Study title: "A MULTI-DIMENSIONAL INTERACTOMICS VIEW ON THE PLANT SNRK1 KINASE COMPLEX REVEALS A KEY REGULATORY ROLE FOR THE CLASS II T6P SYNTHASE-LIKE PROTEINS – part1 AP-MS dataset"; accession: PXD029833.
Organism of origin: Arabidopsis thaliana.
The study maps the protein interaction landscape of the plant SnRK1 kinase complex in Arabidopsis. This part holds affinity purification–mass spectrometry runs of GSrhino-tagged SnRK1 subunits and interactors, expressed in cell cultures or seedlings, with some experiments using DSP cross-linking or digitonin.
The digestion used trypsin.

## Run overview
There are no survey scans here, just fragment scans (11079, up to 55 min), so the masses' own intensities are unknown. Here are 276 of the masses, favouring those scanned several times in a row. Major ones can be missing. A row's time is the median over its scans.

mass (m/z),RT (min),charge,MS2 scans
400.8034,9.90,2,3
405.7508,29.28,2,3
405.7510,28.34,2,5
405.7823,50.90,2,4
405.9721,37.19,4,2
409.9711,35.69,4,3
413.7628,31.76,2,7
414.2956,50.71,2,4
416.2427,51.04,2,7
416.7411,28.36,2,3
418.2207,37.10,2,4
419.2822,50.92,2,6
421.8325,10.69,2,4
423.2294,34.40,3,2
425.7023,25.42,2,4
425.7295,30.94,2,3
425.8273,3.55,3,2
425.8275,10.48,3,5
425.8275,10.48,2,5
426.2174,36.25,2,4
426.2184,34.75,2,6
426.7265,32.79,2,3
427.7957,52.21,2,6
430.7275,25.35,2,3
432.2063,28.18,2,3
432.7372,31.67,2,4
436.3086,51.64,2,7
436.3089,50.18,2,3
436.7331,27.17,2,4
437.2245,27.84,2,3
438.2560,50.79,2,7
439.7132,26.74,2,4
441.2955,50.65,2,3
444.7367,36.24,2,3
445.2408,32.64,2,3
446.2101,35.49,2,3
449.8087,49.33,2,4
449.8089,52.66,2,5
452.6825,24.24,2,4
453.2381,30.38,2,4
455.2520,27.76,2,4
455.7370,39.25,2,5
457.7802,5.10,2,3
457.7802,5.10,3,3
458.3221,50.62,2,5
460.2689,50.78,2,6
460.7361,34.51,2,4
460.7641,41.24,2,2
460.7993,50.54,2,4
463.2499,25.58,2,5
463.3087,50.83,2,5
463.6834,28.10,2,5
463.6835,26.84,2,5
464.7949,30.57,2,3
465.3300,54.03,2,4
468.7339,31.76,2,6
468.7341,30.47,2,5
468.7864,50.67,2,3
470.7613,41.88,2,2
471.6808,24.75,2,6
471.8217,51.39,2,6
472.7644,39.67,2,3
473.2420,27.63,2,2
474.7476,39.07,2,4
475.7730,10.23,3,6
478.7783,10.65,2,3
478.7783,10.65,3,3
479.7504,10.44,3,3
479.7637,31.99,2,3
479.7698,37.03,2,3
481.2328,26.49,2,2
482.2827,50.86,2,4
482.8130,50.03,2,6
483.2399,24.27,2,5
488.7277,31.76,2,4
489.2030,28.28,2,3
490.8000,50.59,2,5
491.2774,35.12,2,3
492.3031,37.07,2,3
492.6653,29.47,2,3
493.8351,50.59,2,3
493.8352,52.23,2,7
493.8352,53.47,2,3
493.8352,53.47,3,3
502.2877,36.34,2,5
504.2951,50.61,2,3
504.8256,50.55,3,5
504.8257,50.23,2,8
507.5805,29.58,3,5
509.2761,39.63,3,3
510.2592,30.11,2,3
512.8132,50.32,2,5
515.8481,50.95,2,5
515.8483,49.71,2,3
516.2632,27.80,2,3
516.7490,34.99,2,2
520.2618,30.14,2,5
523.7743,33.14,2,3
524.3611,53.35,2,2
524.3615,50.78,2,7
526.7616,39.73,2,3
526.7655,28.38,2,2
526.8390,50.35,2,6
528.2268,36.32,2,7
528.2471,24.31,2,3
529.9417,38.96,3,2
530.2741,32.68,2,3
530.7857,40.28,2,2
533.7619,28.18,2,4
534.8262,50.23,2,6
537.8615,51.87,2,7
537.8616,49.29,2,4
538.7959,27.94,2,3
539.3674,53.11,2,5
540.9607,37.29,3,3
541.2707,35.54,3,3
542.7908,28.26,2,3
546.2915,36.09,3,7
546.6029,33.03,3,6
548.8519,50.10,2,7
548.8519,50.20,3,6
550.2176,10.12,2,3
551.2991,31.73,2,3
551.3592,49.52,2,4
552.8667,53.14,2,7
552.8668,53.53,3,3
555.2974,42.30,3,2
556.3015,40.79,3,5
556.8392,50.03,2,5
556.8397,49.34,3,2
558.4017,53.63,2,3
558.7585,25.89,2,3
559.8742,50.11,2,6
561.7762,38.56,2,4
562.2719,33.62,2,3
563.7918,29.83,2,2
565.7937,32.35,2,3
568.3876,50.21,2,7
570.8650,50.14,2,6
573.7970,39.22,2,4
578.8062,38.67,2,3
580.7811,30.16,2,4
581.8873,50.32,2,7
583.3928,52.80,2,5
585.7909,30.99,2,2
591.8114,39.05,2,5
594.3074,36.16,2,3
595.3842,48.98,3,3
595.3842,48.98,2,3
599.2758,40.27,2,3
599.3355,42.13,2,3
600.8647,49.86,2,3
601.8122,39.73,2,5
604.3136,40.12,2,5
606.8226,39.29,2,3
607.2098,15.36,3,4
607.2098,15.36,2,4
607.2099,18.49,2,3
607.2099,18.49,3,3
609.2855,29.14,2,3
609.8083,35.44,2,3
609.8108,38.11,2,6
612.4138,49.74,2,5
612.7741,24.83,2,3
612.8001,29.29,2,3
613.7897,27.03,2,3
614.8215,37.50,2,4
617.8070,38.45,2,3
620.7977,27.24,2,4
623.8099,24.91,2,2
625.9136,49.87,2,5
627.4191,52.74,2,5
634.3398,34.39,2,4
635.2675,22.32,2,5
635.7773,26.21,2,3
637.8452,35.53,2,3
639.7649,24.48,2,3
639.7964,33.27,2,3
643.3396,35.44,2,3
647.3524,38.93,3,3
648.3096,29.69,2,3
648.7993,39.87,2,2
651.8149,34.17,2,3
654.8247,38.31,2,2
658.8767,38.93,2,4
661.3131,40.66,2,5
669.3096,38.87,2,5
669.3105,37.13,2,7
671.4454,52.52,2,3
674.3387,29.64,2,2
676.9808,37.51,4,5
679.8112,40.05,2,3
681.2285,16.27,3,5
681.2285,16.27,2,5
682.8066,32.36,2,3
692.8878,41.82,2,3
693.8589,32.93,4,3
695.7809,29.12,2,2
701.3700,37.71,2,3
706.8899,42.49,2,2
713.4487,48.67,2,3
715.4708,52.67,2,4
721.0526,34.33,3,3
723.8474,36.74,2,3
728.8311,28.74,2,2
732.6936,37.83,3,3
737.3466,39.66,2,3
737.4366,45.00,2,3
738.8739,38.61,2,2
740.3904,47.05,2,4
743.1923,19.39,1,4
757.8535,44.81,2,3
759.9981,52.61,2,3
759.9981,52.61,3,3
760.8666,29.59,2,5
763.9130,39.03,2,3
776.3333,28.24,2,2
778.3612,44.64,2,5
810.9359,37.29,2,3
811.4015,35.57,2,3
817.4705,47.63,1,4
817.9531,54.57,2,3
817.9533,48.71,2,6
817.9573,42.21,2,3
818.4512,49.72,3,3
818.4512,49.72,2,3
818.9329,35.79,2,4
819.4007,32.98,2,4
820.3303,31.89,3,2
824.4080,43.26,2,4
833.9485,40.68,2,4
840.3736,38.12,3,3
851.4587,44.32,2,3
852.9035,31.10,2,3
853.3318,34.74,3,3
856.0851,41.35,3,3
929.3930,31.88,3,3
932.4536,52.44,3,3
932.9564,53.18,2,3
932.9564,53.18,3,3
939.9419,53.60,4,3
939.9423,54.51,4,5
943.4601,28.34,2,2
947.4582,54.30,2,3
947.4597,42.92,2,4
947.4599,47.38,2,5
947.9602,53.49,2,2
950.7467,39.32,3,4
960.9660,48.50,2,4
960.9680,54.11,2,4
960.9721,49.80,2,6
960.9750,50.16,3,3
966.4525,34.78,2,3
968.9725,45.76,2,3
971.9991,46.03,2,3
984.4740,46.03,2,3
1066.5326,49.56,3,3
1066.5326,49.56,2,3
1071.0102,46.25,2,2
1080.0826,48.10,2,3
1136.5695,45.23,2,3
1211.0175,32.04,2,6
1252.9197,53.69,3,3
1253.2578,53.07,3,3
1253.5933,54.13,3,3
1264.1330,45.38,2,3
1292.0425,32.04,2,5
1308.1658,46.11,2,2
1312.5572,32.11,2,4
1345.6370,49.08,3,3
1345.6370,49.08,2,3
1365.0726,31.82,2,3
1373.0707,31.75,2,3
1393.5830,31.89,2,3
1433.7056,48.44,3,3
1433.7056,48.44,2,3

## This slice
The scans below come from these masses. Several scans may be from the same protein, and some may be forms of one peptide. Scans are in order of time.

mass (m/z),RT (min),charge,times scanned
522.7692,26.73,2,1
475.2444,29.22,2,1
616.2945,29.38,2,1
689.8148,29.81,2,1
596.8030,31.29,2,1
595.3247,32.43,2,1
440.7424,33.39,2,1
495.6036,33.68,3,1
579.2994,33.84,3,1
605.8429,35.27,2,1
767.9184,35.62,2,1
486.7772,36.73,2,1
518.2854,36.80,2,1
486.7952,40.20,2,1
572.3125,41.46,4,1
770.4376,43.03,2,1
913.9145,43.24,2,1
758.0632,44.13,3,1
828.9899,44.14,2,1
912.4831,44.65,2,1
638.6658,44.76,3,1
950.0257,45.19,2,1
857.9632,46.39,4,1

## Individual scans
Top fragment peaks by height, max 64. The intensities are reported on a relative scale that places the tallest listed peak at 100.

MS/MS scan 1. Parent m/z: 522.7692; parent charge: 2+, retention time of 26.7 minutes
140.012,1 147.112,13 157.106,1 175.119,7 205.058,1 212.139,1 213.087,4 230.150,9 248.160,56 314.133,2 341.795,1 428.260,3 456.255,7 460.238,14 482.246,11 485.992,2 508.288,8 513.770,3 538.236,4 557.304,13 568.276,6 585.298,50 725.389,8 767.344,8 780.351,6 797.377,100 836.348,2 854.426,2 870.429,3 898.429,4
Proposed peptide: REAVEPDTK, 0.99
Protein: Histone deacetylase 19 (HDA19, O22446)
Peak identities:
  147.11 y1
  248.16 y2
  460.24 y4
  456.26 b4
  585.30 b5
  797.38 b7
  898.43 b8
  230.15 y2-H2O
  568.28 b5-NH3
  780.35 b7-NH3
  428.26 a4
  557.30 a5
  870.43 a8
  213.09 PD internal
  314.13 PDT internal

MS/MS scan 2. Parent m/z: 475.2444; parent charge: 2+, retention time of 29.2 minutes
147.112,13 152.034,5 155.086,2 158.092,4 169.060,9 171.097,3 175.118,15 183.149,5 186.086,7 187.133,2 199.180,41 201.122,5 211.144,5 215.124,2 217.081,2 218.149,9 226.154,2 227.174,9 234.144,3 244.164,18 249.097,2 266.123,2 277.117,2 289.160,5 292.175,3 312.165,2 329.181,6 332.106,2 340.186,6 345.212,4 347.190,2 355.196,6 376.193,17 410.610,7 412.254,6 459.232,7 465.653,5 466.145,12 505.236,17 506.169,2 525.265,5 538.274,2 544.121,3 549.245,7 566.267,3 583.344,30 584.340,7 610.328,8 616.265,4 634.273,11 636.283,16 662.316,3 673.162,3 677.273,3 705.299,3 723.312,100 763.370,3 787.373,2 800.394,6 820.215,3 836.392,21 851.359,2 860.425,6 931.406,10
Proposed peptide: LLSSSDEAK, 0.99
Protein: Putative ankyrin (At2g03430, Q9ZQ79)
Peak identities:
  147.11 y1
  218.15 y2
  347.19 y3
  549.25 y5
  636.28 y6
  723.31 y7
  836.39 y8
  227.17 b2
  201.12 y2-NH3
  329.18 y3-H2O
  266.12 y5-H2O²⁺
  705.30 y7-H2O
  199.18 a2
  332.11 SDE internal

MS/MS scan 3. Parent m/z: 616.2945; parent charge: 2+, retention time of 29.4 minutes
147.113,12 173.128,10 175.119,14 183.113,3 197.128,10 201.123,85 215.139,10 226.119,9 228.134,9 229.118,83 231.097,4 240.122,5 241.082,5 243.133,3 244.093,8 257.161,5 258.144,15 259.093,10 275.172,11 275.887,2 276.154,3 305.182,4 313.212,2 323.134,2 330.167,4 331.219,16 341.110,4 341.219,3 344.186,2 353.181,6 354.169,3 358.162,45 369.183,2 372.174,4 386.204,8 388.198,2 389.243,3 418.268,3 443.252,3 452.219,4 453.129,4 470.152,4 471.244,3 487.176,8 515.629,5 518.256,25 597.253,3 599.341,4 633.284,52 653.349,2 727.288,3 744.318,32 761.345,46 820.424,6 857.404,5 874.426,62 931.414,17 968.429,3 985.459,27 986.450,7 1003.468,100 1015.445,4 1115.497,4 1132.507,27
Proposed peptide: VEELQDNEQK, 0.99
Protein: hypothetical protein (AT9943_LOCUS7923, A0A7G2EEJ6)
Peak identities:
  147.11 y1
  275.17 y2
  518.26 y4
  633.28 y5
  761.35 y6
  874.43 y7
  1003.47 y8
  1132.51 y9
  229.12 b2
  358.16 b3
  471.24 b4
  257.16 y2-H2O
  258.14 y2-NH3
  386.20 y3-H2O
  744.32 y6-NH3
  857.40 y7-NH3
  985.46 y8-H2O
  986.45 y8-NH3
  201.12 a2
  330.17 a3
  443.25 a4
  215.14 EL-CO internal
  231.10 EE-CO internal
  241.08 EE-H2O internal
  243.13 EL internal
  244.09 QD internal
  259.09 EE internal
  372.17 EEL internal
  487.18 QDNE internal

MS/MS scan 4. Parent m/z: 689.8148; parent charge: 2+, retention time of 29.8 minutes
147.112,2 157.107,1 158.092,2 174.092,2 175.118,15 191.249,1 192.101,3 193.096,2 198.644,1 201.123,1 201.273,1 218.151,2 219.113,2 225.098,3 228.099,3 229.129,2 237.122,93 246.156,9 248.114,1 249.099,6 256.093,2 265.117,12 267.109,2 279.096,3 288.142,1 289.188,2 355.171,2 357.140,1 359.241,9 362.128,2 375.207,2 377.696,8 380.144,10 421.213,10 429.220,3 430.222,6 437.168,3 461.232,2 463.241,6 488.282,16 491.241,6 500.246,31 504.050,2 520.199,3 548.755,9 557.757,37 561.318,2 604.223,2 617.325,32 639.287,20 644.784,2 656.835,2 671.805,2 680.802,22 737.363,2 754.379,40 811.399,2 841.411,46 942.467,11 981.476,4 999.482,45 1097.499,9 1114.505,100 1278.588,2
Proposed peptide: TYDGTSHEELAR, 0.99
Protein: Midasin (MDN1, A0A1P8AUY4)
Peak identities:
  175.12 y1
  246.16 y2
  359.24 y3
  488.28 y4
  617.33 y5
  754.38 y6
  377.70 y6²⁺
  841.41 y7
  421.21 y7²⁺
  942.47 y8
  999.48 y9
  500.25 y9²⁺
  1114.51 y10
  557.76 y10²⁺
  639.29 y11²⁺
  265.12 b2
  380.14 b3
  437.17 b4
  157.11 y1-H2O
  158.09 y1-NH3
  229.13 y2-NH3
  737.36 y6-NH3
  981.48 y9-H2O
  491.24 y9-H2O²⁺
  1097.50 y10-NH3
  548.76 y10-H2O²⁺
  362.13 b3-H2O
  520.20 b5-H2O
  237.12 a2
  680.80 p-H2O²⁺
  225.10 SH internal
  249.10 HE-H2O internal
  267.11 HE internal
  279.10 YD internal

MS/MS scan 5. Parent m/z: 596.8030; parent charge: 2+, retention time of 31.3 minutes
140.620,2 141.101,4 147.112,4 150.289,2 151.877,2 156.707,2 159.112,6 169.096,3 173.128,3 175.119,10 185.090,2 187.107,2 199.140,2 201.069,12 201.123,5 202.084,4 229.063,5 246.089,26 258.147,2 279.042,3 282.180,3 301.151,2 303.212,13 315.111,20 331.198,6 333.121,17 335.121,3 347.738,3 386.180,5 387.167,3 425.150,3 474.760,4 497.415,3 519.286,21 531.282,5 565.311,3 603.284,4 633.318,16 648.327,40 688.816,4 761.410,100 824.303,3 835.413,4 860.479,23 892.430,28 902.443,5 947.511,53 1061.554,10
Proposed peptide: MNSVLETDRK, 0.99
Protein: Midasin (MDN1, A0A1P8AUY4)
Peak identities:
  147.11 y1
  303.21 y2
  519.29 y4
  648.33 y5
  761.41 y6
  860.48 y7
  947.51 y8
  1061.55 y9
  531.28 y9²⁺
  246.09 b2
  333.12 b3
  229.06 b2-NH3
  315.11 b3-H2O
  159.11 SV-CO internal
  169.10 SV-H2O internal
  187.11 SV internal
  301.15 NSV internal

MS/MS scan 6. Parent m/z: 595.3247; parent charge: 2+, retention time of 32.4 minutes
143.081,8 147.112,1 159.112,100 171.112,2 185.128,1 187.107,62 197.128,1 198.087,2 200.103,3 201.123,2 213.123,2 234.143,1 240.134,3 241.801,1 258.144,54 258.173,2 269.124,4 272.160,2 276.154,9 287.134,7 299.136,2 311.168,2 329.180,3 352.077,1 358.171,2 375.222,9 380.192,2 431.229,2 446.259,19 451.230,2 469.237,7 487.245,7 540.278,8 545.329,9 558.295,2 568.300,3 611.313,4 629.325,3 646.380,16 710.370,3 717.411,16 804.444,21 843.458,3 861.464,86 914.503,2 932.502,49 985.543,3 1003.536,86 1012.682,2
Proposed peptide: SVAAGSATVAVEK, 0.99
Protein: Aha1 domain-containing protein (MEC18.18, Q9LHL7)
Peak identities:
  147.11 y1
  276.15 y2
  375.22 y3
  446.26 y4
  545.33 y5
  646.38 y6
  717.41 y7
  804.44 y8
  861.46 y9
  932.50 y10
  1003.54 y11
  187.11 b2
  258.14 b3
  329.18 b4
  843.46 y9-H2O
  240.13 b3-H2O
  311.17 b4-H2O
  159.11 a2
  143.08 AA internal
  171.11 VA internal
  200.10 AAG internal
  201.12 TV internal
  272.16 ATV internal
  287.13 AAGS internal

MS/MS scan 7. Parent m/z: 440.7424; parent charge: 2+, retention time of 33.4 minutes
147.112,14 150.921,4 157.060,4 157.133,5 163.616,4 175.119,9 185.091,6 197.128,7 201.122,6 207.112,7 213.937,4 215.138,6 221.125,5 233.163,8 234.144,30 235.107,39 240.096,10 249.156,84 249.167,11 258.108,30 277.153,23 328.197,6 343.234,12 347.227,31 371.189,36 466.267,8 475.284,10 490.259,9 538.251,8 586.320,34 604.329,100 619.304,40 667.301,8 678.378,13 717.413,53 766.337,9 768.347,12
Proposed peptide: YLEQISK, 0.99
Protein: Midasin (MDN1, A0A1P8AUY4)
Peak identities:
  147.11 y1
  234.14 y2
  347.23 y3
  475.28 y4
  604.33 y5
  717.41 y6
  277.15 b2
  586.32 y5-H2O
  249.16 a2
  201.12 IS internal
  240.10 EQ-H2O internal
  258.11 EQ internal
  371.19 LEQ internal

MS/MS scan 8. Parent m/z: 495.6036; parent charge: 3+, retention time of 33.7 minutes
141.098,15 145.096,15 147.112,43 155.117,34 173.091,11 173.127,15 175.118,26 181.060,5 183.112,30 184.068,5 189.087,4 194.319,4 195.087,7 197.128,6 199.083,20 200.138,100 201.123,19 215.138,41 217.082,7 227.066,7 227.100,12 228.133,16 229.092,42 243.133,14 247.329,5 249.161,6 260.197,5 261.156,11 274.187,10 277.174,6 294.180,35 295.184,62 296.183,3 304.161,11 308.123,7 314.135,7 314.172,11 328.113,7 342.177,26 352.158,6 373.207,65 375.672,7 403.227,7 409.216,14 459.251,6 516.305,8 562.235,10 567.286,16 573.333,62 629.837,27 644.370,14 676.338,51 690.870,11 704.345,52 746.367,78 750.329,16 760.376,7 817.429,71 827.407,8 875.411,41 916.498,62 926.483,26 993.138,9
Proposed peptide: NINNIVLHGHPEK, 0.99
Protein: Midasin (MDN1, A0A1P8AUY4)
Peak identities:
  147.11 y1
  373.21 y3
  567.29 y5
  704.35 y6
  817.43 y7
  409.22 y7²⁺
  916.50 y8
  228.13 b2
  342.18 b3
  200.14 a2

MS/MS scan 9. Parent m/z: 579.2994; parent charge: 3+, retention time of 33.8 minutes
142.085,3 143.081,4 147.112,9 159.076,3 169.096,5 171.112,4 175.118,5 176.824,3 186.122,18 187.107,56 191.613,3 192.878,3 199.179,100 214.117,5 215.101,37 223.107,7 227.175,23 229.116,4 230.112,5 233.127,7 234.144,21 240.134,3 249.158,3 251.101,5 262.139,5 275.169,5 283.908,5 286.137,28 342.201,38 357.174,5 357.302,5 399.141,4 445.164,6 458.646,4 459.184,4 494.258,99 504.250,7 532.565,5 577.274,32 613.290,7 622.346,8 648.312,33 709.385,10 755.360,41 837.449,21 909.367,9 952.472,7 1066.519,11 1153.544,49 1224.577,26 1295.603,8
Proposed peptide: LIDVAASNDQSKPYSK, 0.99
Protein: Midasin (MDN1, A0A1P8AUY4)
Peak identities:
  147.11 y1
  234.14 y2
  494.26 y4
  622.35 y5
  709.39 y6
  837.45 y7
  952.47 y8
  1066.52 y9
  1153.54 y10
  577.27 y10²⁺
  1224.58 y11
  1295.60 y12
  648.31 y12²⁺
  755.36 y14²⁺
  227.18 b2
  342.20 b3
  199.18 a2
  143.08 AA internal
  159.08 AS internal
  171.11 VA internal
  187.11 DV-CO internal
  215.10 DV internal
  223.11 YS-CO internal
  229.12 ID internal
  230.11 AAS internal
  251.10 YS internal
  286.14 DVA internal
  357.17 DVAA internal
  445.16 SNDQ internal

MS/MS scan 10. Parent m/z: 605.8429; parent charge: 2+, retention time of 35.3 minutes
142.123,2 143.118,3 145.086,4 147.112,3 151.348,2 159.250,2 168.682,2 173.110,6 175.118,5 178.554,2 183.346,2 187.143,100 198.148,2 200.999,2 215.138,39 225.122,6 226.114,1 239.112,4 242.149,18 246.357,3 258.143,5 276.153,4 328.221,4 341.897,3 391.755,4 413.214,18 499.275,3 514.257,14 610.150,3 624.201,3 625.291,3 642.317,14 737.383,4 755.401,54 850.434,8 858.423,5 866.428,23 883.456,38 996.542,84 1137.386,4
Proposed peptide: TILQLQTHEK, 0.99
Protein: Midasin (MDN1, A0A1P8AUY4)
Peak identities:
  147.11 y1
  276.15 y2
  413.21 y3
  514.26 y4
  642.32 y5
  755.40 y6
  883.46 y7
  996.54 y8
  215.14 b2
  328.22 b3
  258.14 y2-H2O
  625.29 y5-NH3
  737.38 y6-H2O
  866.43 y7-NH3
  187.14 a2
  239.11 TH internal
  242.15 LQ internal

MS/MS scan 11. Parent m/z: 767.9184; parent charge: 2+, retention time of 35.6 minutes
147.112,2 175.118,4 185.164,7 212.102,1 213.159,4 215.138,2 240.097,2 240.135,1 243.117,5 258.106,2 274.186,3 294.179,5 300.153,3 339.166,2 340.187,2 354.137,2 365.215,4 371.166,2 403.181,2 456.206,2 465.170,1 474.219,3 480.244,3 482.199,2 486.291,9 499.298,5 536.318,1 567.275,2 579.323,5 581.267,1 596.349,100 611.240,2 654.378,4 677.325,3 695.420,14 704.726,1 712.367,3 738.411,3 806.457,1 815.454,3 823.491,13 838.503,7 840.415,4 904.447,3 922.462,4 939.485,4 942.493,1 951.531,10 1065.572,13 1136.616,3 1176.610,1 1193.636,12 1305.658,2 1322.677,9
Proposed peptide: VLEGANQQVPPQVR, 0.99
Protein: DEAD-box ATP-dependent RNA helicase 40 (RH40, Q9SQV1)
Peak identities:
  175.12 y1
  274.19 y2
  499.30 y4
  596.35 y5
  695.42 y6
  951.53 y8
  1065.57 y9
  1136.62 y10
  1193.64 y11
  1322.68 y12
  213.16 b2
  712.37 b7
  840.42 b8
  939.49 b9
  579.32 y5-NH3
  806.46 y7-NH3
  1176.61 y11-NH3
  1305.66 y12-NH3
  567.28 b6-NH3
  922.46 b9-NH3
  185.16 a2
  240.10 EGA-H2O internal
  258.11 EGA internal
  294.18 VPP internal
  300.15 LEG internal
  371.17 NQQ internal

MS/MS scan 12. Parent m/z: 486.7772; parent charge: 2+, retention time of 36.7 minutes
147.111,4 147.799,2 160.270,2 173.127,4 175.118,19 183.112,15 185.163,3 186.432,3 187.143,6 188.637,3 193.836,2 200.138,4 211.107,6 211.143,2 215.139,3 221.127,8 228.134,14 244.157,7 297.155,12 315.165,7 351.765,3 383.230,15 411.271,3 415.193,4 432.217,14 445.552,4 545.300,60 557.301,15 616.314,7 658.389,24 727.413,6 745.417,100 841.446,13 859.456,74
Proposed peptide: INSLLQER, 0.99
Protein: Midasin (MDN1, A0A1P8AUY4)
Peak identities:
  175.12 y1
  432.22 y3
  545.30 y4
  658.39 y5
  745.42 y6
  859.46 y7
  228.13 b2
  315.17 b3
  415.19 y3-NH3
  727.41 y6-H2O
  841.45 y7-H2O
  211.11 b2-NH3
  297.16 b3-H2O
  200.14 a2

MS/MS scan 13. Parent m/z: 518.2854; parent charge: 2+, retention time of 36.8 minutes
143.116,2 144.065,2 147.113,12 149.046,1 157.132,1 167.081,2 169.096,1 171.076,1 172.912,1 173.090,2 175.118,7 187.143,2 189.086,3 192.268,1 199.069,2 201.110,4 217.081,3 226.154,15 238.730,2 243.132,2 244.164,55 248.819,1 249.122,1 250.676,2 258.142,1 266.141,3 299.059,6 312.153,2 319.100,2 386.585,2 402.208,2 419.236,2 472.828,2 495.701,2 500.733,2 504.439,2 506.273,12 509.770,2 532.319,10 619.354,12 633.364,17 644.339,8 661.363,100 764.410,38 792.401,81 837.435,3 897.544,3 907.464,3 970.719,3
Proposed peptide: RVYIEMPK, 0.95
Protein: Small ribosomal subunit protein mS86 (rPPR1) (PPR336, Q8LE47) (or a close relative)
Peak identities:
  147.11 y1
  244.16 y2
  419.24 b3
  532.32 b4
  661.36 b5
  792.40 b6
  226.15 y2-H2O
  402.21 b3-NH3
  644.34 b5-NH3
  633.36 a5
  764.41 a6
  509.77 p-NH3²⁺
  243.13 IE internal

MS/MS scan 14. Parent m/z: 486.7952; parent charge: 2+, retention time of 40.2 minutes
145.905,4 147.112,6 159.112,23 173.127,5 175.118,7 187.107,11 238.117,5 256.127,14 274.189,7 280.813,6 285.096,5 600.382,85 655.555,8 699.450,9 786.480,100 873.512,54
Proposed peptide: VSSVLQAIR, 0.99
Protein: Elongator complex protein 1 (ELP1, Q9FNA4)
Peak identities:
  175.12 y1
  600.38 y5
  699.45 y6
  786.48 y7
  873.51 y8
  187.11 b2
  256.13 b3-H2O
  159.11 a2

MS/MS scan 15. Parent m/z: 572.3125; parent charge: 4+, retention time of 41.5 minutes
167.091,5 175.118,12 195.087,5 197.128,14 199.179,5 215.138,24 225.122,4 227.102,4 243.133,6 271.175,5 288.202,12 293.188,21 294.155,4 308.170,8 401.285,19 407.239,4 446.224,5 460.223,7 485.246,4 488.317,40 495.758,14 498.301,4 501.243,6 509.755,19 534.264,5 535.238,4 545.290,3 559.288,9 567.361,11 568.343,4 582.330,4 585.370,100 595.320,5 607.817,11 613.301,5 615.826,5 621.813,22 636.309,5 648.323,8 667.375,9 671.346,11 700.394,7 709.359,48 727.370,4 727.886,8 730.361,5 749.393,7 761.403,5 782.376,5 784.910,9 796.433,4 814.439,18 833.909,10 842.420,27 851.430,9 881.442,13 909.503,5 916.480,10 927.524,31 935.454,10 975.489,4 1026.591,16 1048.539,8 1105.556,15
Proposed peptide: ELVDRNPELGHVLNDPSILR, 0.99
Protein: Ubiquitin domain-containing protein DSK2a (DSK2A, Q9SII9) (or a close relative)
Peak identities:
  175.12 y1
  288.20 y2
  401.29 y3
  488.32 y4
  585.37 y5
  293.19 y5²⁺
  700.39 y6
  814.44 y7
  927.52 y8
  1026.59 y9
  582.33 y10²⁺
  667.38 y12²⁺
  243.13 b2
  727.37 b6
  851.43 b15²⁺
  271.18 y2-NH3
  567.36 y5-H2O
  568.34 y5-NH3
  796.43 y7-H2O
  909.50 y8-H2O
  225.12 b2-H2O
  595.32 b5-H2O
  709.36 b6-H2O
  935.45 b8-H2O
  1048.54 b9-H2O
  1105.56 b10-H2O
  621.81 b11-H2O²⁺
  671.35 b12-H2O²⁺
  727.89 b13-H2O²⁺
  784.91 b14-H2O²⁺
  842.42 b15-H2O²⁺
  215.14 a2
  167.09 GH-CO internal
  195.09 GH internal
  227.10 PE internal
  294.16 GHV internal
  308.17 LGH internal
  407.24 LGHV internal
  485.25 VDRN internal
  534.26 PELGH internal

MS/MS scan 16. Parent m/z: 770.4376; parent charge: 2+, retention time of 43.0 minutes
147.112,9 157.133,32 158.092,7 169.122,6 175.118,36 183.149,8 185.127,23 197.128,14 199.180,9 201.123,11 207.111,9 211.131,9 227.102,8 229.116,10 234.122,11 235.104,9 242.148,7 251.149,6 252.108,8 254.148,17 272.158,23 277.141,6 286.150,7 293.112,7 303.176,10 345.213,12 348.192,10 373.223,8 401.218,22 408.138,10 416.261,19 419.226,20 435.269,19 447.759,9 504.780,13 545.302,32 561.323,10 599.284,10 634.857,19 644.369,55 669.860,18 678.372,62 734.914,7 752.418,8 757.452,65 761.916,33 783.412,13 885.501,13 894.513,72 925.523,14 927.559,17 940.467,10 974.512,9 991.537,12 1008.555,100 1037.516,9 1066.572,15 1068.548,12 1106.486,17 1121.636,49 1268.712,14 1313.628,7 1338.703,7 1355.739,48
Proposed peptide: AISFLNHLVEIQR, 0.99
Protein: Midasin (MDN1, A0A1P8AUY4)
Peak identities:
  175.12 y1
  303.18 y2
  416.26 y3
  545.30 y4
  644.37 y5
  757.45 y6
  894.51 y7
  447.76 y7²⁺
  1008.56 y8
  504.78 y8²⁺
  1121.64 y9
  561.32 y9²⁺
  1268.71 y10
  634.86 y10²⁺
  1355.74 y11
  678.37 y11²⁺
  734.91 y12²⁺
  185.13 b2
  272.16 b3
  419.23 b4
  783.41 b7
  158.09 y1-NH3
  286.15 y2-NH3
  991.54 y8-NH3
  1338.70 y11-NH3
  669.86 y11-NH3²⁺
  254.15 b3-H2O
  401.22 b4-H2O
  157.13 a2
  761.92 p-NH3²⁺
  201.12 IS internal
  229.12 VE internal
  242.15 IQ internal
  251.15 HL internal
  252.11 NH internal
  348.19 ISF internal

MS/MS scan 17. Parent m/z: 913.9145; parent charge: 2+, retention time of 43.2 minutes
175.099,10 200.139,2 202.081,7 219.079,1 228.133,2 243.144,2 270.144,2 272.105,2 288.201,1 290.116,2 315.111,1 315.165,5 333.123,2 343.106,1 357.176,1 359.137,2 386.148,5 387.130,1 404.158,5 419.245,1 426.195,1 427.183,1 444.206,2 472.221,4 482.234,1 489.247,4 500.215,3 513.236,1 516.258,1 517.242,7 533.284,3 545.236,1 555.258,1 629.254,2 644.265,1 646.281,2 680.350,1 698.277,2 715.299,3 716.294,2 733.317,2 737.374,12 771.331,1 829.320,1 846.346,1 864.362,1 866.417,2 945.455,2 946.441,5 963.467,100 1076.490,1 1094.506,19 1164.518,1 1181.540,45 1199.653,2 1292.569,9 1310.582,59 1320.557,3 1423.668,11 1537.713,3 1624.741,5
Proposed peptide: AMSNIESMPEGFNMLR, 0.99
Protein: Ubiquitin domain-containing protein DSK2a (DSK2A, Q9SII9) (or a close relative)
Peak identities:
  288.20 y2
  419.25 y3
  533.28 y4
  680.35 y5
  737.37 y6
  866.42 y7
  963.47 y8
  482.23 y8²⁺
  1094.51 y9
  1181.54 y10
  1310.58 y11
  1423.67 y12
  1537.71 y13
  1624.74 y14
  290.12 b3
  404.16 b4
  517.24 b5
  646.28 b6
  733.32 b7
  864.36 b8
  516.26 y4-NH3
  945.46 y8-H2O
  946.44 y8-NH3
  1076.49 y9-H2O
  1164.52 y10-NH3
  1292.57 y11-H2O
  272.11 b3-H2O
  386.15 b4-H2O
  387.13 b4-NH3
  500.22 b5-NH3
  629.25 b6-NH3
  715.30 b7-H2O
  716.29 b7-NH3
  846.35 b8-H2O
  489.25 a5
  200.14 NI-CO internal
  202.08 SN internal
  219.08 MS internal
  228.13 NI internal
  315.11 MSN-H2O internal
  315.17 SNI internal
  333.12 MSN internal
  357.18 NIE internal
  444.21 SNIE internal
  545.24 PEGFN internal

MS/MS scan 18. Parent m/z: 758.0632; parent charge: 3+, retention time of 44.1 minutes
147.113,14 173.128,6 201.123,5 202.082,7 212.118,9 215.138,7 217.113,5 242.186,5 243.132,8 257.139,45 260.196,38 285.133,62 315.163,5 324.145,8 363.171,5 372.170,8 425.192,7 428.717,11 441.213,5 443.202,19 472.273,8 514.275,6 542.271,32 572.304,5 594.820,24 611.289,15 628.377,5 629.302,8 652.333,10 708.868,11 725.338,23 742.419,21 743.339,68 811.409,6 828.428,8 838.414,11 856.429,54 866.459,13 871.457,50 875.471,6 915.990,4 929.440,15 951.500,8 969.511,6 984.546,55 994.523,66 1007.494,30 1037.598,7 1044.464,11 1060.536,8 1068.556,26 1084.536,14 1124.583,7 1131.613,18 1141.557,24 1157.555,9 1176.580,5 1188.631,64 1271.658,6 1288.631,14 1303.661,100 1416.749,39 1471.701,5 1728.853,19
Proposed peptide: HFSAVSNLLDGFIENRPDLK, 0.99
Protein: Small ribosomal subunit protein mS86 (rPPR1) (PPR336, Q8LE47)
Peak identities:
  147.11 y1
  260.20 y2
  472.27 y4
  628.38 y5
  742.42 y6
  871.46 y7
  984.55 y8
  1131.61 y9
  1188.63 y10
  594.82 y10²⁺
  1303.66 y11
  652.33 y11²⁺
  1416.75 y12
  708.87 y12²⁺
  994.52 y18²⁺
  285.13 b2
  372.17 b3
  443.20 b4
  542.27 b5
  629.30 b6
  743.34 b7
  856.43 b8
  428.72 b8²⁺
  969.51 b9
  1084.54 b10
  1141.56 b11
  1288.63 b12
  242.19 y2-H2O
  425.19 b4-H2O
  611.29 b6-H2O
  725.34 b7-H2O
  363.17 b7-H2O²⁺
  838.41 b8-H2O
  951.50 b9-H2O
  257.14 a2
  514.28 a5
  828.43 a8
  202.08 SN internal
  215.14 IE-CO internal
  243.13 IE internal
  315.16 SNL internal

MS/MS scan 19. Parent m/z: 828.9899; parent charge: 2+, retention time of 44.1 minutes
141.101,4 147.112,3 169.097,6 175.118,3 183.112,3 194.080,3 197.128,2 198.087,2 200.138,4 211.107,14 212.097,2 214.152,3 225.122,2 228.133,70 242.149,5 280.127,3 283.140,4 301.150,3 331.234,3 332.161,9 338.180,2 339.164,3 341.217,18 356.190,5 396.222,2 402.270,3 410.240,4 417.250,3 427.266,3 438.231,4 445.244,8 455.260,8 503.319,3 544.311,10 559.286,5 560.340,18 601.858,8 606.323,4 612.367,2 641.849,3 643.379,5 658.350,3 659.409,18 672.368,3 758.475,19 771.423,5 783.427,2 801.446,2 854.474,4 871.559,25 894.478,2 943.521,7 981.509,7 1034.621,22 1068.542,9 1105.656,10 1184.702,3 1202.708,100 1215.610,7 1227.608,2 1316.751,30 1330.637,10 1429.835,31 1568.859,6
Proposed peptide: VQLNPAYLVVGTAAIK, 0.99
Protein: Midasin (MDN1, A0A1P8AUY4)
Peak identities:
  147.11 y1
  331.23 y3
  402.27 y4
  503.32 y5
  560.34 y6
  659.41 y7
  758.48 y8
  871.56 y9
  1034.62 y10
  1105.66 y11
  1202.71 y12
  601.86 y12²⁺
  1316.75 y13
  1429.84 y14
  228.13 b2
  341.22 b3
  455.26 b4
  1184.70 y12-H2O
  211.11 b2-NH3
  438.23 b4-NH3
  606.32 b6-NH3
  200.14 a2
  427.27 a4
  141.10 PA-CO internal
  169.10 PA internal
  214.15 QL-CO internal
  242.15 QL internal
  283.14 NPA internal
  301.15 GTAA internal
  332.16 PAY internal
  356.19 QLN internal
  396.22 LNPA internal
  445.24 PAYL internal
  544.31 PAYLV internal
  643.38 PAYLVV internal

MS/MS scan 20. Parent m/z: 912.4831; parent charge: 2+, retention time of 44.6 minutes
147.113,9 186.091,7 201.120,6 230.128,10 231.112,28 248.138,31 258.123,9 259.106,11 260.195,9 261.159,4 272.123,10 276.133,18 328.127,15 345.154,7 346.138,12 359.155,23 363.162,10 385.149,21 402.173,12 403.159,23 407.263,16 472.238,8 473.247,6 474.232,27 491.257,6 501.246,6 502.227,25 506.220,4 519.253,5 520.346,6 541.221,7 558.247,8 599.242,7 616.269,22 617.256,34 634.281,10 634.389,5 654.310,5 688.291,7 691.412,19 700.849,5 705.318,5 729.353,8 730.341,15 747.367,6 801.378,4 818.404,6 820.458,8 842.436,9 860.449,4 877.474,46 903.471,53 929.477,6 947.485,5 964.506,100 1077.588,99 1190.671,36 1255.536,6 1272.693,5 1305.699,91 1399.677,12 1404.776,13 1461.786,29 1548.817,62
Proposed peptide: QFSGVDILSGEGNLFIK, 0.99
Protein: Aha1 domain-containing protein (MEC18.18, Q9LHL7)
Peak identities:
  147.11 y1
  260.20 y2
  407.26 y3
  520.35 y4
  634.39 y5
  691.41 y6
  820.46 y7
  877.47 y8
  964.51 y9
  1077.59 y10
  1190.67 y11
  1305.70 y12
  1404.78 y13
  1461.79 y14
  1548.82 y15
  276.13 b2
  363.16 b3
  519.25 b5
  634.28 b6
  747.37 b7
  860.45 b8
  947.49 b9
  258.12 b2-H2O
  259.11 b2-NH3
  345.15 b3-H2O
  346.14 b3-NH3
  402.17 b4-H2O
  403.16 b4-NH3
  501.25 b5-H2O
  502.23 b5-NH3
  616.27 b6-H2O
  617.26 b6-NH3
  729.35 b7-H2O
  730.34 b7-NH3
  842.44 b8-H2O
  929.48 b9-H2O
  1399.68 b14-H2O
  248.14 a2
  491.26 a5
  903.47 p-H2O²⁺
  201.12 LS internal
  261.16 LF internal
  272.12 GVD internal
  359.16 SGVD internal

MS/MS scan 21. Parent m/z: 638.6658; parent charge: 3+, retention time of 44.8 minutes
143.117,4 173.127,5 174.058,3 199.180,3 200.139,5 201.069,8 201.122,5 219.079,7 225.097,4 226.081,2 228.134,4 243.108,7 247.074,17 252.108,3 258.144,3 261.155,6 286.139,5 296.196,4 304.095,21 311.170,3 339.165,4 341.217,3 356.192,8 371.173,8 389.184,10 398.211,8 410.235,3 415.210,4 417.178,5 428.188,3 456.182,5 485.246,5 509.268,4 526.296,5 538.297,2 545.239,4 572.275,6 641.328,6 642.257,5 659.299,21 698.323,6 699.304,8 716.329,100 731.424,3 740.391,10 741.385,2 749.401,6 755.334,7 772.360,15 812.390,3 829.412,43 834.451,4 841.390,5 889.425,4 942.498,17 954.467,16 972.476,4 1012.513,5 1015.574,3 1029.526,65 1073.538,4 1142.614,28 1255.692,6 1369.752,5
Proposed peptide: MDGIQNLISLIGSSSHNK, 0.99
Protein: Midasin (MDN1, A0A1P8AUY4)
Peak identities:
  261.16 y2
  398.21 y3
  485.25 y4
  572.28 y5
  659.30 y6
  716.33 y7
  829.41 y8
  415.21 y8²⁺
  942.50 y9
  1029.53 y10
  1142.61 y11
  1369.75 y13
  749.40 y14²⁺
  834.45 y16²⁺
  247.07 b2
  304.10 b3
  417.18 b4
  545.24 b5
  772.36 b7
  972.48 b9
  698.32 y7-H2O
  699.30 y7-NH3
  812.39 y8-NH3
  1012.51 y10-NH3
  740.39 y14-H2O²⁺
  642.26 b6-NH3
  755.33 b7-NH3
  954.47 b9-H2O
  219.08 a2
  389.18 a4
  173.13 IS-CO internal
  200.14 NL-CO internal
  201.12 IS internal
  225.10 SH internal
  228.13 NL internal
  243.11 QN internal
  252.11 HN internal
  258.14 IGS internal
  286.14 DGI internal
  341.22 NLI internal
  356.19 IQN internal

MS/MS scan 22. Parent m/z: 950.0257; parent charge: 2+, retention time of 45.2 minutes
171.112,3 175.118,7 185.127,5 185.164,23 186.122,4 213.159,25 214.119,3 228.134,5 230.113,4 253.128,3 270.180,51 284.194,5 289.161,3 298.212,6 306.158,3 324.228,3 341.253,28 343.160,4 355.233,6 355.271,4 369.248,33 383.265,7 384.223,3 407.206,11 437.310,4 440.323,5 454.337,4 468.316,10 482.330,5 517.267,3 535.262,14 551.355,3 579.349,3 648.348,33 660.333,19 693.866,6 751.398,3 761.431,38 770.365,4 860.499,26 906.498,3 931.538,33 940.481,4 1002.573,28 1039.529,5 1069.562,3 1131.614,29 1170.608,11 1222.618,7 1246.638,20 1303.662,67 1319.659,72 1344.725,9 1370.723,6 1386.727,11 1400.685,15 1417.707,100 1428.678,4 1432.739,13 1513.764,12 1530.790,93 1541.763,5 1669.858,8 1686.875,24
Proposed peptide: VIGVLNGDEAAVILQTMR, 0.99
Protein: Elongator complex protein 1 (ELP1, Q9FNA4)
Peak identities:
  175.12 y1
  306.16 y2
  407.21 y3
  535.26 y4
  648.35 y5
  761.43 y6
  860.50 y7
  931.54 y8
  1002.57 y9
  1131.61 y10
  1246.64 y11
  1303.66 y12
  1417.71 y13
  1530.79 y14
  1686.88 y16
  213.16 b2
  270.18 b3
  369.25 b4
  482.33 b5
  1039.53 b11
  1400.69 y13-NH3
  1513.76 y14-NH3
  1669.86 y16-NH3
  579.35 b6-NH3
  751.40 b8-NH3
  185.16 a2
  341.25 a4
  454.34 a5
  171.11 IG internal
  228.13 LN internal
  230.11 QT internal
  284.19 AVI internal
  355.23 ILQ internal
  383.27 IGVL internal
  384.22 GVLN internal

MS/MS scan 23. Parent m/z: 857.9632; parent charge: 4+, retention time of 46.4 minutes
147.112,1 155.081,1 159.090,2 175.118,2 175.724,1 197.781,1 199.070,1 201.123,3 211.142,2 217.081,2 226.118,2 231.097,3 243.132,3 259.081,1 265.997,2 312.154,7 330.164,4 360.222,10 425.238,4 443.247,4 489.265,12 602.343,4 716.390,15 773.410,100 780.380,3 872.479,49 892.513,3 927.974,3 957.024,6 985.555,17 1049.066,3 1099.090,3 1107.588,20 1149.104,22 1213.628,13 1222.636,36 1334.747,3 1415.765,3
Proposed peptide: ESLLIGTSHGLLLVHNVESDVTELVGNIEGGVK, 0.90
Protein: Elongator complex protein 1 (ELP1, Q9FNA4)
Peak identities:
  147.11 y1
  360.22 y4
  489.27 y5
  602.34 y6
  716.39 y7
  773.41 y8
  872.48 y9
  985.56 y10
  217.08 b2
  330.16 b3
  443.25 b4
  1334.75 b13
  892.51 b17²⁺
  957.02 b18²⁺
  1107.59 b21²⁺
  1222.64 b23²⁺
  199.07 b2-H2O
  312.15 b3-H2O
  425.24 b4-H2O
  1149.10 b22-H2O²⁺
  1213.63 b23-H2O²⁺
  201.12 SL internal
  231.10 TE internal
  243.13 EL internal

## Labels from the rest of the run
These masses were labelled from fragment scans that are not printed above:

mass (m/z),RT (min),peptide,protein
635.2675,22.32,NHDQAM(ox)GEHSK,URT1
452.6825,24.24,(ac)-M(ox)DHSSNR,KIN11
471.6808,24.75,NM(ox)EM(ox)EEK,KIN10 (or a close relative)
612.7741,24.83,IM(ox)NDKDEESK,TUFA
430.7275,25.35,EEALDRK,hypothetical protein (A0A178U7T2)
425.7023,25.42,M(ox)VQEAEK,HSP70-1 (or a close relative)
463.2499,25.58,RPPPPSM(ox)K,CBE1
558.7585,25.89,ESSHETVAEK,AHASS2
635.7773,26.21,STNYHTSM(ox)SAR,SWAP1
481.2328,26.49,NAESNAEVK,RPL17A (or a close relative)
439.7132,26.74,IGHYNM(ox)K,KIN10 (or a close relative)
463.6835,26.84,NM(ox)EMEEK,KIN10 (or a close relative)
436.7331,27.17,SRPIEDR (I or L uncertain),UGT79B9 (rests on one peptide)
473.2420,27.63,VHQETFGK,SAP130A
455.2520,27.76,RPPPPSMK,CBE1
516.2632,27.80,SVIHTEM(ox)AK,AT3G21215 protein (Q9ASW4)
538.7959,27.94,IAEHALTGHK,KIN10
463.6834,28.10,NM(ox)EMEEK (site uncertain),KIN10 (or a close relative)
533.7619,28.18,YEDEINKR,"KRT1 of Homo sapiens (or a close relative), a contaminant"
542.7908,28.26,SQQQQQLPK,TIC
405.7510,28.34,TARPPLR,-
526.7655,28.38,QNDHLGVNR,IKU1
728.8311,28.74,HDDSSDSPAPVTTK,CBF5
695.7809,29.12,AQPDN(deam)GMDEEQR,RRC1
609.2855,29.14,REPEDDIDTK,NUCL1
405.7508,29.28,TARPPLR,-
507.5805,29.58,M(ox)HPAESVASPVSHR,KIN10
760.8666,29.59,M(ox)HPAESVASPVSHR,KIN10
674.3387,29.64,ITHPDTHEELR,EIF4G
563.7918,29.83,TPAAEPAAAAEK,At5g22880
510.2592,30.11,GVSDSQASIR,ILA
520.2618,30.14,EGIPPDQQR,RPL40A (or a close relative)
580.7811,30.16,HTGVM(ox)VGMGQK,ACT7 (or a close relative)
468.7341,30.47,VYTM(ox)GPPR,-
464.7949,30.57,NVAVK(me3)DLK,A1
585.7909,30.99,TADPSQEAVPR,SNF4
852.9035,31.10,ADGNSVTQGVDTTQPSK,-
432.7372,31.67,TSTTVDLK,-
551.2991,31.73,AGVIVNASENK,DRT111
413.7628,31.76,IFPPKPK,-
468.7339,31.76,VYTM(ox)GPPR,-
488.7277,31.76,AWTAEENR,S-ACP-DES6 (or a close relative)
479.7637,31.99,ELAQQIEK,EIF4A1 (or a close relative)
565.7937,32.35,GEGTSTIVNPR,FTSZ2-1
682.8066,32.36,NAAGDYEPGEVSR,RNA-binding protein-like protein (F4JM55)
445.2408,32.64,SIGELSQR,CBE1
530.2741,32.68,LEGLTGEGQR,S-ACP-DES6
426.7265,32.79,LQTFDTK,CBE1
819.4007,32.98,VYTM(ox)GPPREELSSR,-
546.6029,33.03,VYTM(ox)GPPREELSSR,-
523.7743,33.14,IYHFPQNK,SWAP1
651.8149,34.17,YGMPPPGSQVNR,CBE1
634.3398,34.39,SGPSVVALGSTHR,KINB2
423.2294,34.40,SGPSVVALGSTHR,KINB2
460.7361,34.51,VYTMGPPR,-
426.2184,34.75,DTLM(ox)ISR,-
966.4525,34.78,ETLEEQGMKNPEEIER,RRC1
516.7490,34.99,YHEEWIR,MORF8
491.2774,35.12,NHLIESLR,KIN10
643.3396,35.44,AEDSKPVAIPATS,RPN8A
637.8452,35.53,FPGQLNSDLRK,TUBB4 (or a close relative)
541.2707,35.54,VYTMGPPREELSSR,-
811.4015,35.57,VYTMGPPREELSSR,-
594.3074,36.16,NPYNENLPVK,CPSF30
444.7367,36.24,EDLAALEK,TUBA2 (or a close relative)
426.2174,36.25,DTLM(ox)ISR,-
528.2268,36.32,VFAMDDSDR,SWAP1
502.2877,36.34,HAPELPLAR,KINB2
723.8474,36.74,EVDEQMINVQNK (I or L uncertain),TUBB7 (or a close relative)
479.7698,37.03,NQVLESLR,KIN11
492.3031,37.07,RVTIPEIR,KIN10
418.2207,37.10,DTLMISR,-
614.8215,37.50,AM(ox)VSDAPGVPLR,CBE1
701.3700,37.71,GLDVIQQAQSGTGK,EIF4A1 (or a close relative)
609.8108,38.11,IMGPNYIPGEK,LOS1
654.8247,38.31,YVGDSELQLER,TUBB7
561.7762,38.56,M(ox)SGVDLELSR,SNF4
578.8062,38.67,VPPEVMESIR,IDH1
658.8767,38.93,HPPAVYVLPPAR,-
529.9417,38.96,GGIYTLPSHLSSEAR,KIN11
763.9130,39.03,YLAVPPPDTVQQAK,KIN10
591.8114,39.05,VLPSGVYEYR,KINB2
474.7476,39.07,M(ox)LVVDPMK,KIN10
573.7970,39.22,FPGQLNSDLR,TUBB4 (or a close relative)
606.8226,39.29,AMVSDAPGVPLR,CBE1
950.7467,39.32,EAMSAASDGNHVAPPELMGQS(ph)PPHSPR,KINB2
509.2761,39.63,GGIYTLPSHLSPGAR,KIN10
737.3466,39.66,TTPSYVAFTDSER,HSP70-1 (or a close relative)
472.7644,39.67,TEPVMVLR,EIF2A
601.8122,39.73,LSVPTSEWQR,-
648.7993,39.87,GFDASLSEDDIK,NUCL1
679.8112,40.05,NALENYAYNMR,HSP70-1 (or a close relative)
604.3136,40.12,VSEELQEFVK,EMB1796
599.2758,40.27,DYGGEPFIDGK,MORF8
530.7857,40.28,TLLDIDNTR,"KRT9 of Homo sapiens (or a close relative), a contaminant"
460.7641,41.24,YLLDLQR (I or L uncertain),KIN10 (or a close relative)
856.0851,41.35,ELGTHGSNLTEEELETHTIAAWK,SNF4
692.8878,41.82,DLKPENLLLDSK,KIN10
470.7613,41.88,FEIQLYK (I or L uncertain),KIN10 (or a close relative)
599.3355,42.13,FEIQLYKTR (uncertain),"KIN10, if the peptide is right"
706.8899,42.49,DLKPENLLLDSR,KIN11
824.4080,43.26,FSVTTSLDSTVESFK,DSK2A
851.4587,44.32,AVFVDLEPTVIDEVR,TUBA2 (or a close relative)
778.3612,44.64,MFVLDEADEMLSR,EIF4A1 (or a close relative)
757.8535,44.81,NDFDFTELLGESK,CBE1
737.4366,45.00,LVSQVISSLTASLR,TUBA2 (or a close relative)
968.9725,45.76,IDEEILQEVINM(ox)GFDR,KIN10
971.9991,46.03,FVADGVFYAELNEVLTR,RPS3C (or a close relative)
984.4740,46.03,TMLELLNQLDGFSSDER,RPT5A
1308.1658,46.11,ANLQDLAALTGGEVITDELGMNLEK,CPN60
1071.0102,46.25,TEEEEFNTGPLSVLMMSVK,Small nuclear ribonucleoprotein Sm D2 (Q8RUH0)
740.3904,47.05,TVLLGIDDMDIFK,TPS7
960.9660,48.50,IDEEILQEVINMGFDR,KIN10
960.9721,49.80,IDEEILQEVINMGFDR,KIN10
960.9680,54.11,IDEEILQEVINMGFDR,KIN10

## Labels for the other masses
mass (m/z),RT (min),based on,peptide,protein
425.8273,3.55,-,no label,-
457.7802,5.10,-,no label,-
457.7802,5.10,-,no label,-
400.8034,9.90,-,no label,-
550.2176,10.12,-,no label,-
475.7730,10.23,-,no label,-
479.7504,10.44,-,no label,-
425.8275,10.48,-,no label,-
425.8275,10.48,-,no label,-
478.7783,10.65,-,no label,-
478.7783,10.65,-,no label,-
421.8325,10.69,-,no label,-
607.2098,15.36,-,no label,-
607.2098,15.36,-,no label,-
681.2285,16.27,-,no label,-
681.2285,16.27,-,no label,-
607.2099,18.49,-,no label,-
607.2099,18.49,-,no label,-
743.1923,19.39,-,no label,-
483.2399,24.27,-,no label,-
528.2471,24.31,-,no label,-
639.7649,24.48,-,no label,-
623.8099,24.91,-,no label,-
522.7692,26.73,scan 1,REAVEPDTK,HDA19
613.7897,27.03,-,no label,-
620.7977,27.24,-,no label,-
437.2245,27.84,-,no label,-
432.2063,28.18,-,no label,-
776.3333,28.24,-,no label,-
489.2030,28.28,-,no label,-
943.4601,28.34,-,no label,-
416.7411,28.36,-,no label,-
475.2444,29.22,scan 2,LLSSSDEAK,Putative ankyrin (Q9ZQ79)
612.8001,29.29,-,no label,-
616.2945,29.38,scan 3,VEELQDNEQK,hypothetical protein (A0A7G2EEJ6)
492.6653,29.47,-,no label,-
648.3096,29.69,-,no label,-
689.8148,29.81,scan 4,TYDGTSHEELAR,MDN1
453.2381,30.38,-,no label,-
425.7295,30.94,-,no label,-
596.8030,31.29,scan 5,MNSVLETDRK,MDN1
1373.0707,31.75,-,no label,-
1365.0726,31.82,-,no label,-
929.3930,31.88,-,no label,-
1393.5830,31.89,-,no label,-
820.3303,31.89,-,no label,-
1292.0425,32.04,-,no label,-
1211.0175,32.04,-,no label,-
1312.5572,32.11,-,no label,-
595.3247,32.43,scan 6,SVAAGSATVAVEK,MEC18.18
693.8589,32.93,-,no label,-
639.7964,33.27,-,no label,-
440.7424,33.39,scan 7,YLEQISK,MDN1
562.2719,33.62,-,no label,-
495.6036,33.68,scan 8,NINNIVLHGHPEK,MDN1
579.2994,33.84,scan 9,LIDVAASNDQSKPYSK,MDN1
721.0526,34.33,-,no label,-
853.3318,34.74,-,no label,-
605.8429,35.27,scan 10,TILQLQTHEK,MDN1
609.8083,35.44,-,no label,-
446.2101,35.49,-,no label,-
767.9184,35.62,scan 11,VLEGANQQVPPQVR,RH40
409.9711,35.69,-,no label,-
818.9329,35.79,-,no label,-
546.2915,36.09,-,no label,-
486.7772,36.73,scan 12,INSLLQER,MDN1
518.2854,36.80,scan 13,RVYIEMPK,PPR336 (or a close relative)
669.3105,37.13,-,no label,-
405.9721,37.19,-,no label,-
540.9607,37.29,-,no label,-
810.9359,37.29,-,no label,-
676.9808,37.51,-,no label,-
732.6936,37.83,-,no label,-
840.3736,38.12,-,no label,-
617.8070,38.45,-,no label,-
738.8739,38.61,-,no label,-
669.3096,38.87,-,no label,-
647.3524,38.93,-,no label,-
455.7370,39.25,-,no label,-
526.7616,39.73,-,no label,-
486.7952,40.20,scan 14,VSSVLQAIR,ELP1
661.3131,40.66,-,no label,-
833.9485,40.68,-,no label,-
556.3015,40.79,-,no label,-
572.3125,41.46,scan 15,ELVDRNPELGHVLNDPSILR,DSK2A (or a close relative)
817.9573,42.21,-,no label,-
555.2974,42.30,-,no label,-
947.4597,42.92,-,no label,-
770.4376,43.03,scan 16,AISFLNHLVEIQR,MDN1
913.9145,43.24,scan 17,AMSNIESMPEGFNMLR,DSK2A (or a close relative)
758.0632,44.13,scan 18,HFSAVSNLLDGFIENRPDLK,PPR336
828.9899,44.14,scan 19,VQLNPAYLVVGTAAIK,MDN1
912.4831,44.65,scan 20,QFSGVDILSGEGNLFIK,MEC18.18
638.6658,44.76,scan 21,MDGIQNLISLIGSSSHNK,MDN1
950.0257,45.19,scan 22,VIGVLNGDEAAVILQTMR,ELP1
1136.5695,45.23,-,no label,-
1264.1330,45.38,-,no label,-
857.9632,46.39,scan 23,ESLLIGTSHGLLLVHNVESDVTELVGNIEGGVK,ELP1
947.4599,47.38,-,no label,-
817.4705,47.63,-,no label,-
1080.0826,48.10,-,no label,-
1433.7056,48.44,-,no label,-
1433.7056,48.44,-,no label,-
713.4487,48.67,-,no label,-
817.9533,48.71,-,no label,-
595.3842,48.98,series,"likely a PEG-type polymer or detergent, one of a series 44.026 Da apart in neutral mass",-
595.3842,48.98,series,"likely a PEG-type polymer or detergent, one of a series 44.026 Da apart in neutral mass",-
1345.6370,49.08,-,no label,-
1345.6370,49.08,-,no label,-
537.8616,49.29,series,"likely a PEG-type polymer or detergent, one of a series 44.026 Da apart in neutral mass",-
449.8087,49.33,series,"likely a PEG-type polymer or detergent, one of a series 44.026 Da apart in neutral mass",-
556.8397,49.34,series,"likely a PEG-type polymer or detergent, one of a series 44.026 Da apart in neutral mass",-
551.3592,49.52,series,"likely a PEG-type polymer or detergent, one of a series 44.026 Da apart in neutral mass",-
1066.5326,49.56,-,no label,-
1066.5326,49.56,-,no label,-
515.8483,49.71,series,"likely a PEG-type polymer or detergent, one of a series 44.026 Da apart in neutral mass",-
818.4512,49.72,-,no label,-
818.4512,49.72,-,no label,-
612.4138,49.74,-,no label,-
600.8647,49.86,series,"likely a PEG-type polymer or detergent, one of a series 44.026 Da apart in neutral mass",-
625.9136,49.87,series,"likely a PEG-type polymer or detergent, one of a series 44.026 Da apart in neutral mass",-
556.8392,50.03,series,"likely a PEG-type polymer or detergent, one of a series 44.026 Da apart in neutral mass",-
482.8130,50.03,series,"likely a PEG-type polymer or detergent, one of a series 44.026 Da apart in neutral mass",-
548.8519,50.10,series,"likely a PEG-type polymer or detergent, one of a series 44.026 Da apart in neutral mass",-
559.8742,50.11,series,"likely a PEG-type polymer or detergent, one of a series 44.026 Da apart in neutral mass",-
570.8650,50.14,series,"likely a PEG-type polymer or detergent, one of a series 44.026 Da apart in neutral mass",-
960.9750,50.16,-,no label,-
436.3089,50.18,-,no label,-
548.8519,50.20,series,"likely a PEG-type polymer or detergent, one of a series 44.026 Da apart in neutral mass",-
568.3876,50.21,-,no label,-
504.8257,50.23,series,"likely a PEG-type polymer or detergent, one of a series 44.026 Da apart in neutral mass",-
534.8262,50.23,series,"likely a PEG-type polymer or detergent, one of a series 44.026 Da apart in neutral mass",-
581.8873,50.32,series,"likely a PEG-type polymer or detergent, one of a series 44.026 Da apart in neutral mass",-
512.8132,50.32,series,"likely a PEG-type polymer or detergent, one of a series 44.026 Da apart in neutral mass",-
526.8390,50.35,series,"likely a PEG-type polymer or detergent, one of a series 44.026 Da apart in neutral mass",-
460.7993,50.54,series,"likely a PEG-type polymer or detergent, one of a series 44.026 Da apart in neutral mass",-
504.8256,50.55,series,"likely a PEG-type polymer or detergent, one of a series 44.026 Da apart in neutral mass",-
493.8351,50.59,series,"likely a PEG-type polymer or detergent, one of a series 44.026 Da apart in neutral mass",-
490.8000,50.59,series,"likely a PEG-type polymer or detergent, one of a series 44.026 Da apart in neutral mass",-
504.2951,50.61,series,"likely a PEG-type polymer or detergent, one of a series 44.026 Da apart in neutral mass",-
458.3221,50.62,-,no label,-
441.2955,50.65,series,"likely a PEG-type polymer or detergent, one of a series 44.026 Da apart in neutral mass",-
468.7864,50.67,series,"likely a PEG-type polymer or detergent, one of a series 44.026 Da apart in neutral mass",-
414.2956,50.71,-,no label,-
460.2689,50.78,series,"likely a PEG-type polymer or detergent, one of a series 44.026 Da apart in neutral mass",-
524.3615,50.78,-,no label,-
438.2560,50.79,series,"likely a PEG-type polymer or detergent, one of a series 44.026 Da apart in neutral mass",-
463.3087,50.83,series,"likely a PEG-type polymer or detergent, one of a series 44.026 Da apart in neutral mass",-
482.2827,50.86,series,"likely a PEG-type polymer or detergent, one of a series 44.026 Da apart in neutral mass",-
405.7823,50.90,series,"likely a PEG-type polymer or detergent, one of a series 44.026 Da apart in neutral mass",-
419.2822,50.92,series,"likely a PEG-type polymer or detergent, one of a series 44.026 Da apart in neutral mass",-
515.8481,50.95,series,"likely a PEG-type polymer or detergent, one of a series 44.026 Da apart in neutral mass",-
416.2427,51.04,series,"likely a PEG-type polymer or detergent, one of a series 44.026 Da apart in neutral mass",-
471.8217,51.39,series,"likely a PEG-type polymer or detergent, one of a series 44.026 Da apart in neutral mass",-
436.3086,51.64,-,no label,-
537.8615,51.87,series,"likely a PEG-type polymer or detergent, one of a series 44.026 Da apart in neutral mass",-
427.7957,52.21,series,"likely a PEG-type polymer or detergent, one of a series 44.026 Da apart in neutral mass",-
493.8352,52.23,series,"likely a PEG-type polymer or detergent, one of a series 44.026 Da apart in neutral mass",-
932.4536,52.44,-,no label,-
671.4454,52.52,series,"likely a PEG-type polymer or detergent, one of a series 44.026 Da apart in neutral mass",-
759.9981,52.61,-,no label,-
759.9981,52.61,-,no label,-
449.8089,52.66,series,"likely a PEG-type polymer or detergent, one of a series 44.026 Da apart in neutral mass",-
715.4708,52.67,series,"likely a PEG-type polymer or detergent, one of a series 44.026 Da apart in neutral mass",-
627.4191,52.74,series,"likely a PEG-type polymer or detergent, one of a series 44.026 Da apart in neutral mass",-
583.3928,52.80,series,"likely a PEG-type polymer or detergent, one of a series 44.026 Da apart in neutral mass",-
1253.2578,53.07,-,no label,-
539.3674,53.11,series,"likely a PEG-type polymer or detergent, one of a series 44.026 Da apart in neutral mass",-
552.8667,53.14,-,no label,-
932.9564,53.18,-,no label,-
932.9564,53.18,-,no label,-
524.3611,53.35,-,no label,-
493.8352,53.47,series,"likely a PEG-type polymer or detergent, one of a series 44.026 Da apart in neutral mass",-
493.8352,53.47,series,"likely a PEG-type polymer or detergent, one of a series 44.026 Da apart in neutral mass",-
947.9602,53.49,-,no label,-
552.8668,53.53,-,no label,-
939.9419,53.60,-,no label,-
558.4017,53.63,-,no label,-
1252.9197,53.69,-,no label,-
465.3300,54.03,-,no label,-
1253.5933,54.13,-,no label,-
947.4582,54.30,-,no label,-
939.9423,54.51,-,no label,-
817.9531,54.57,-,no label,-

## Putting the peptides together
- Scans 4, 5, 7, 8, 9, 10, 12, 16, 19 and 21: 10 peptides of Midasin (MDN1, A0A1P8AUY4). These scans cover residues 1279-1290, 1533-1542, 2040-2055, 2232-2248, 2658-2673, 2790-2802, 3156-3173, 3708-3715 and 4180-4192 of its 5400 residues.
- Scans 6 and 20: 2 peptides of Aha1 domain-containing protein (MEC18.18, Q9LHL7). These scans cover residues 43-59 and 182-194 of its 360 residues.
- Scans 13 and 18: 2 peptides of Small ribosomal subunit protein mS86 (rPPR1) (PPR336, Q8LE47). These scans cover residues 95-114 and 172-179 of its 408 residues. 1 of the peptides could also come from a close relative.
- Scans 14, 22 and 23: 3 peptides of Elongator complex protein 1 (ELP1, Q9FNA4). These scans cover residues 88-120, 681-698 and 806-814 of its 1319 residues.
- Scans 15 and 17: 2 peptides of Ubiquitin domain-containing protein DSK2a (DSK2A, Q9SII9). These scans cover residues 197-216 and 238-253 of its 538 residues. Each could also come from a close relative.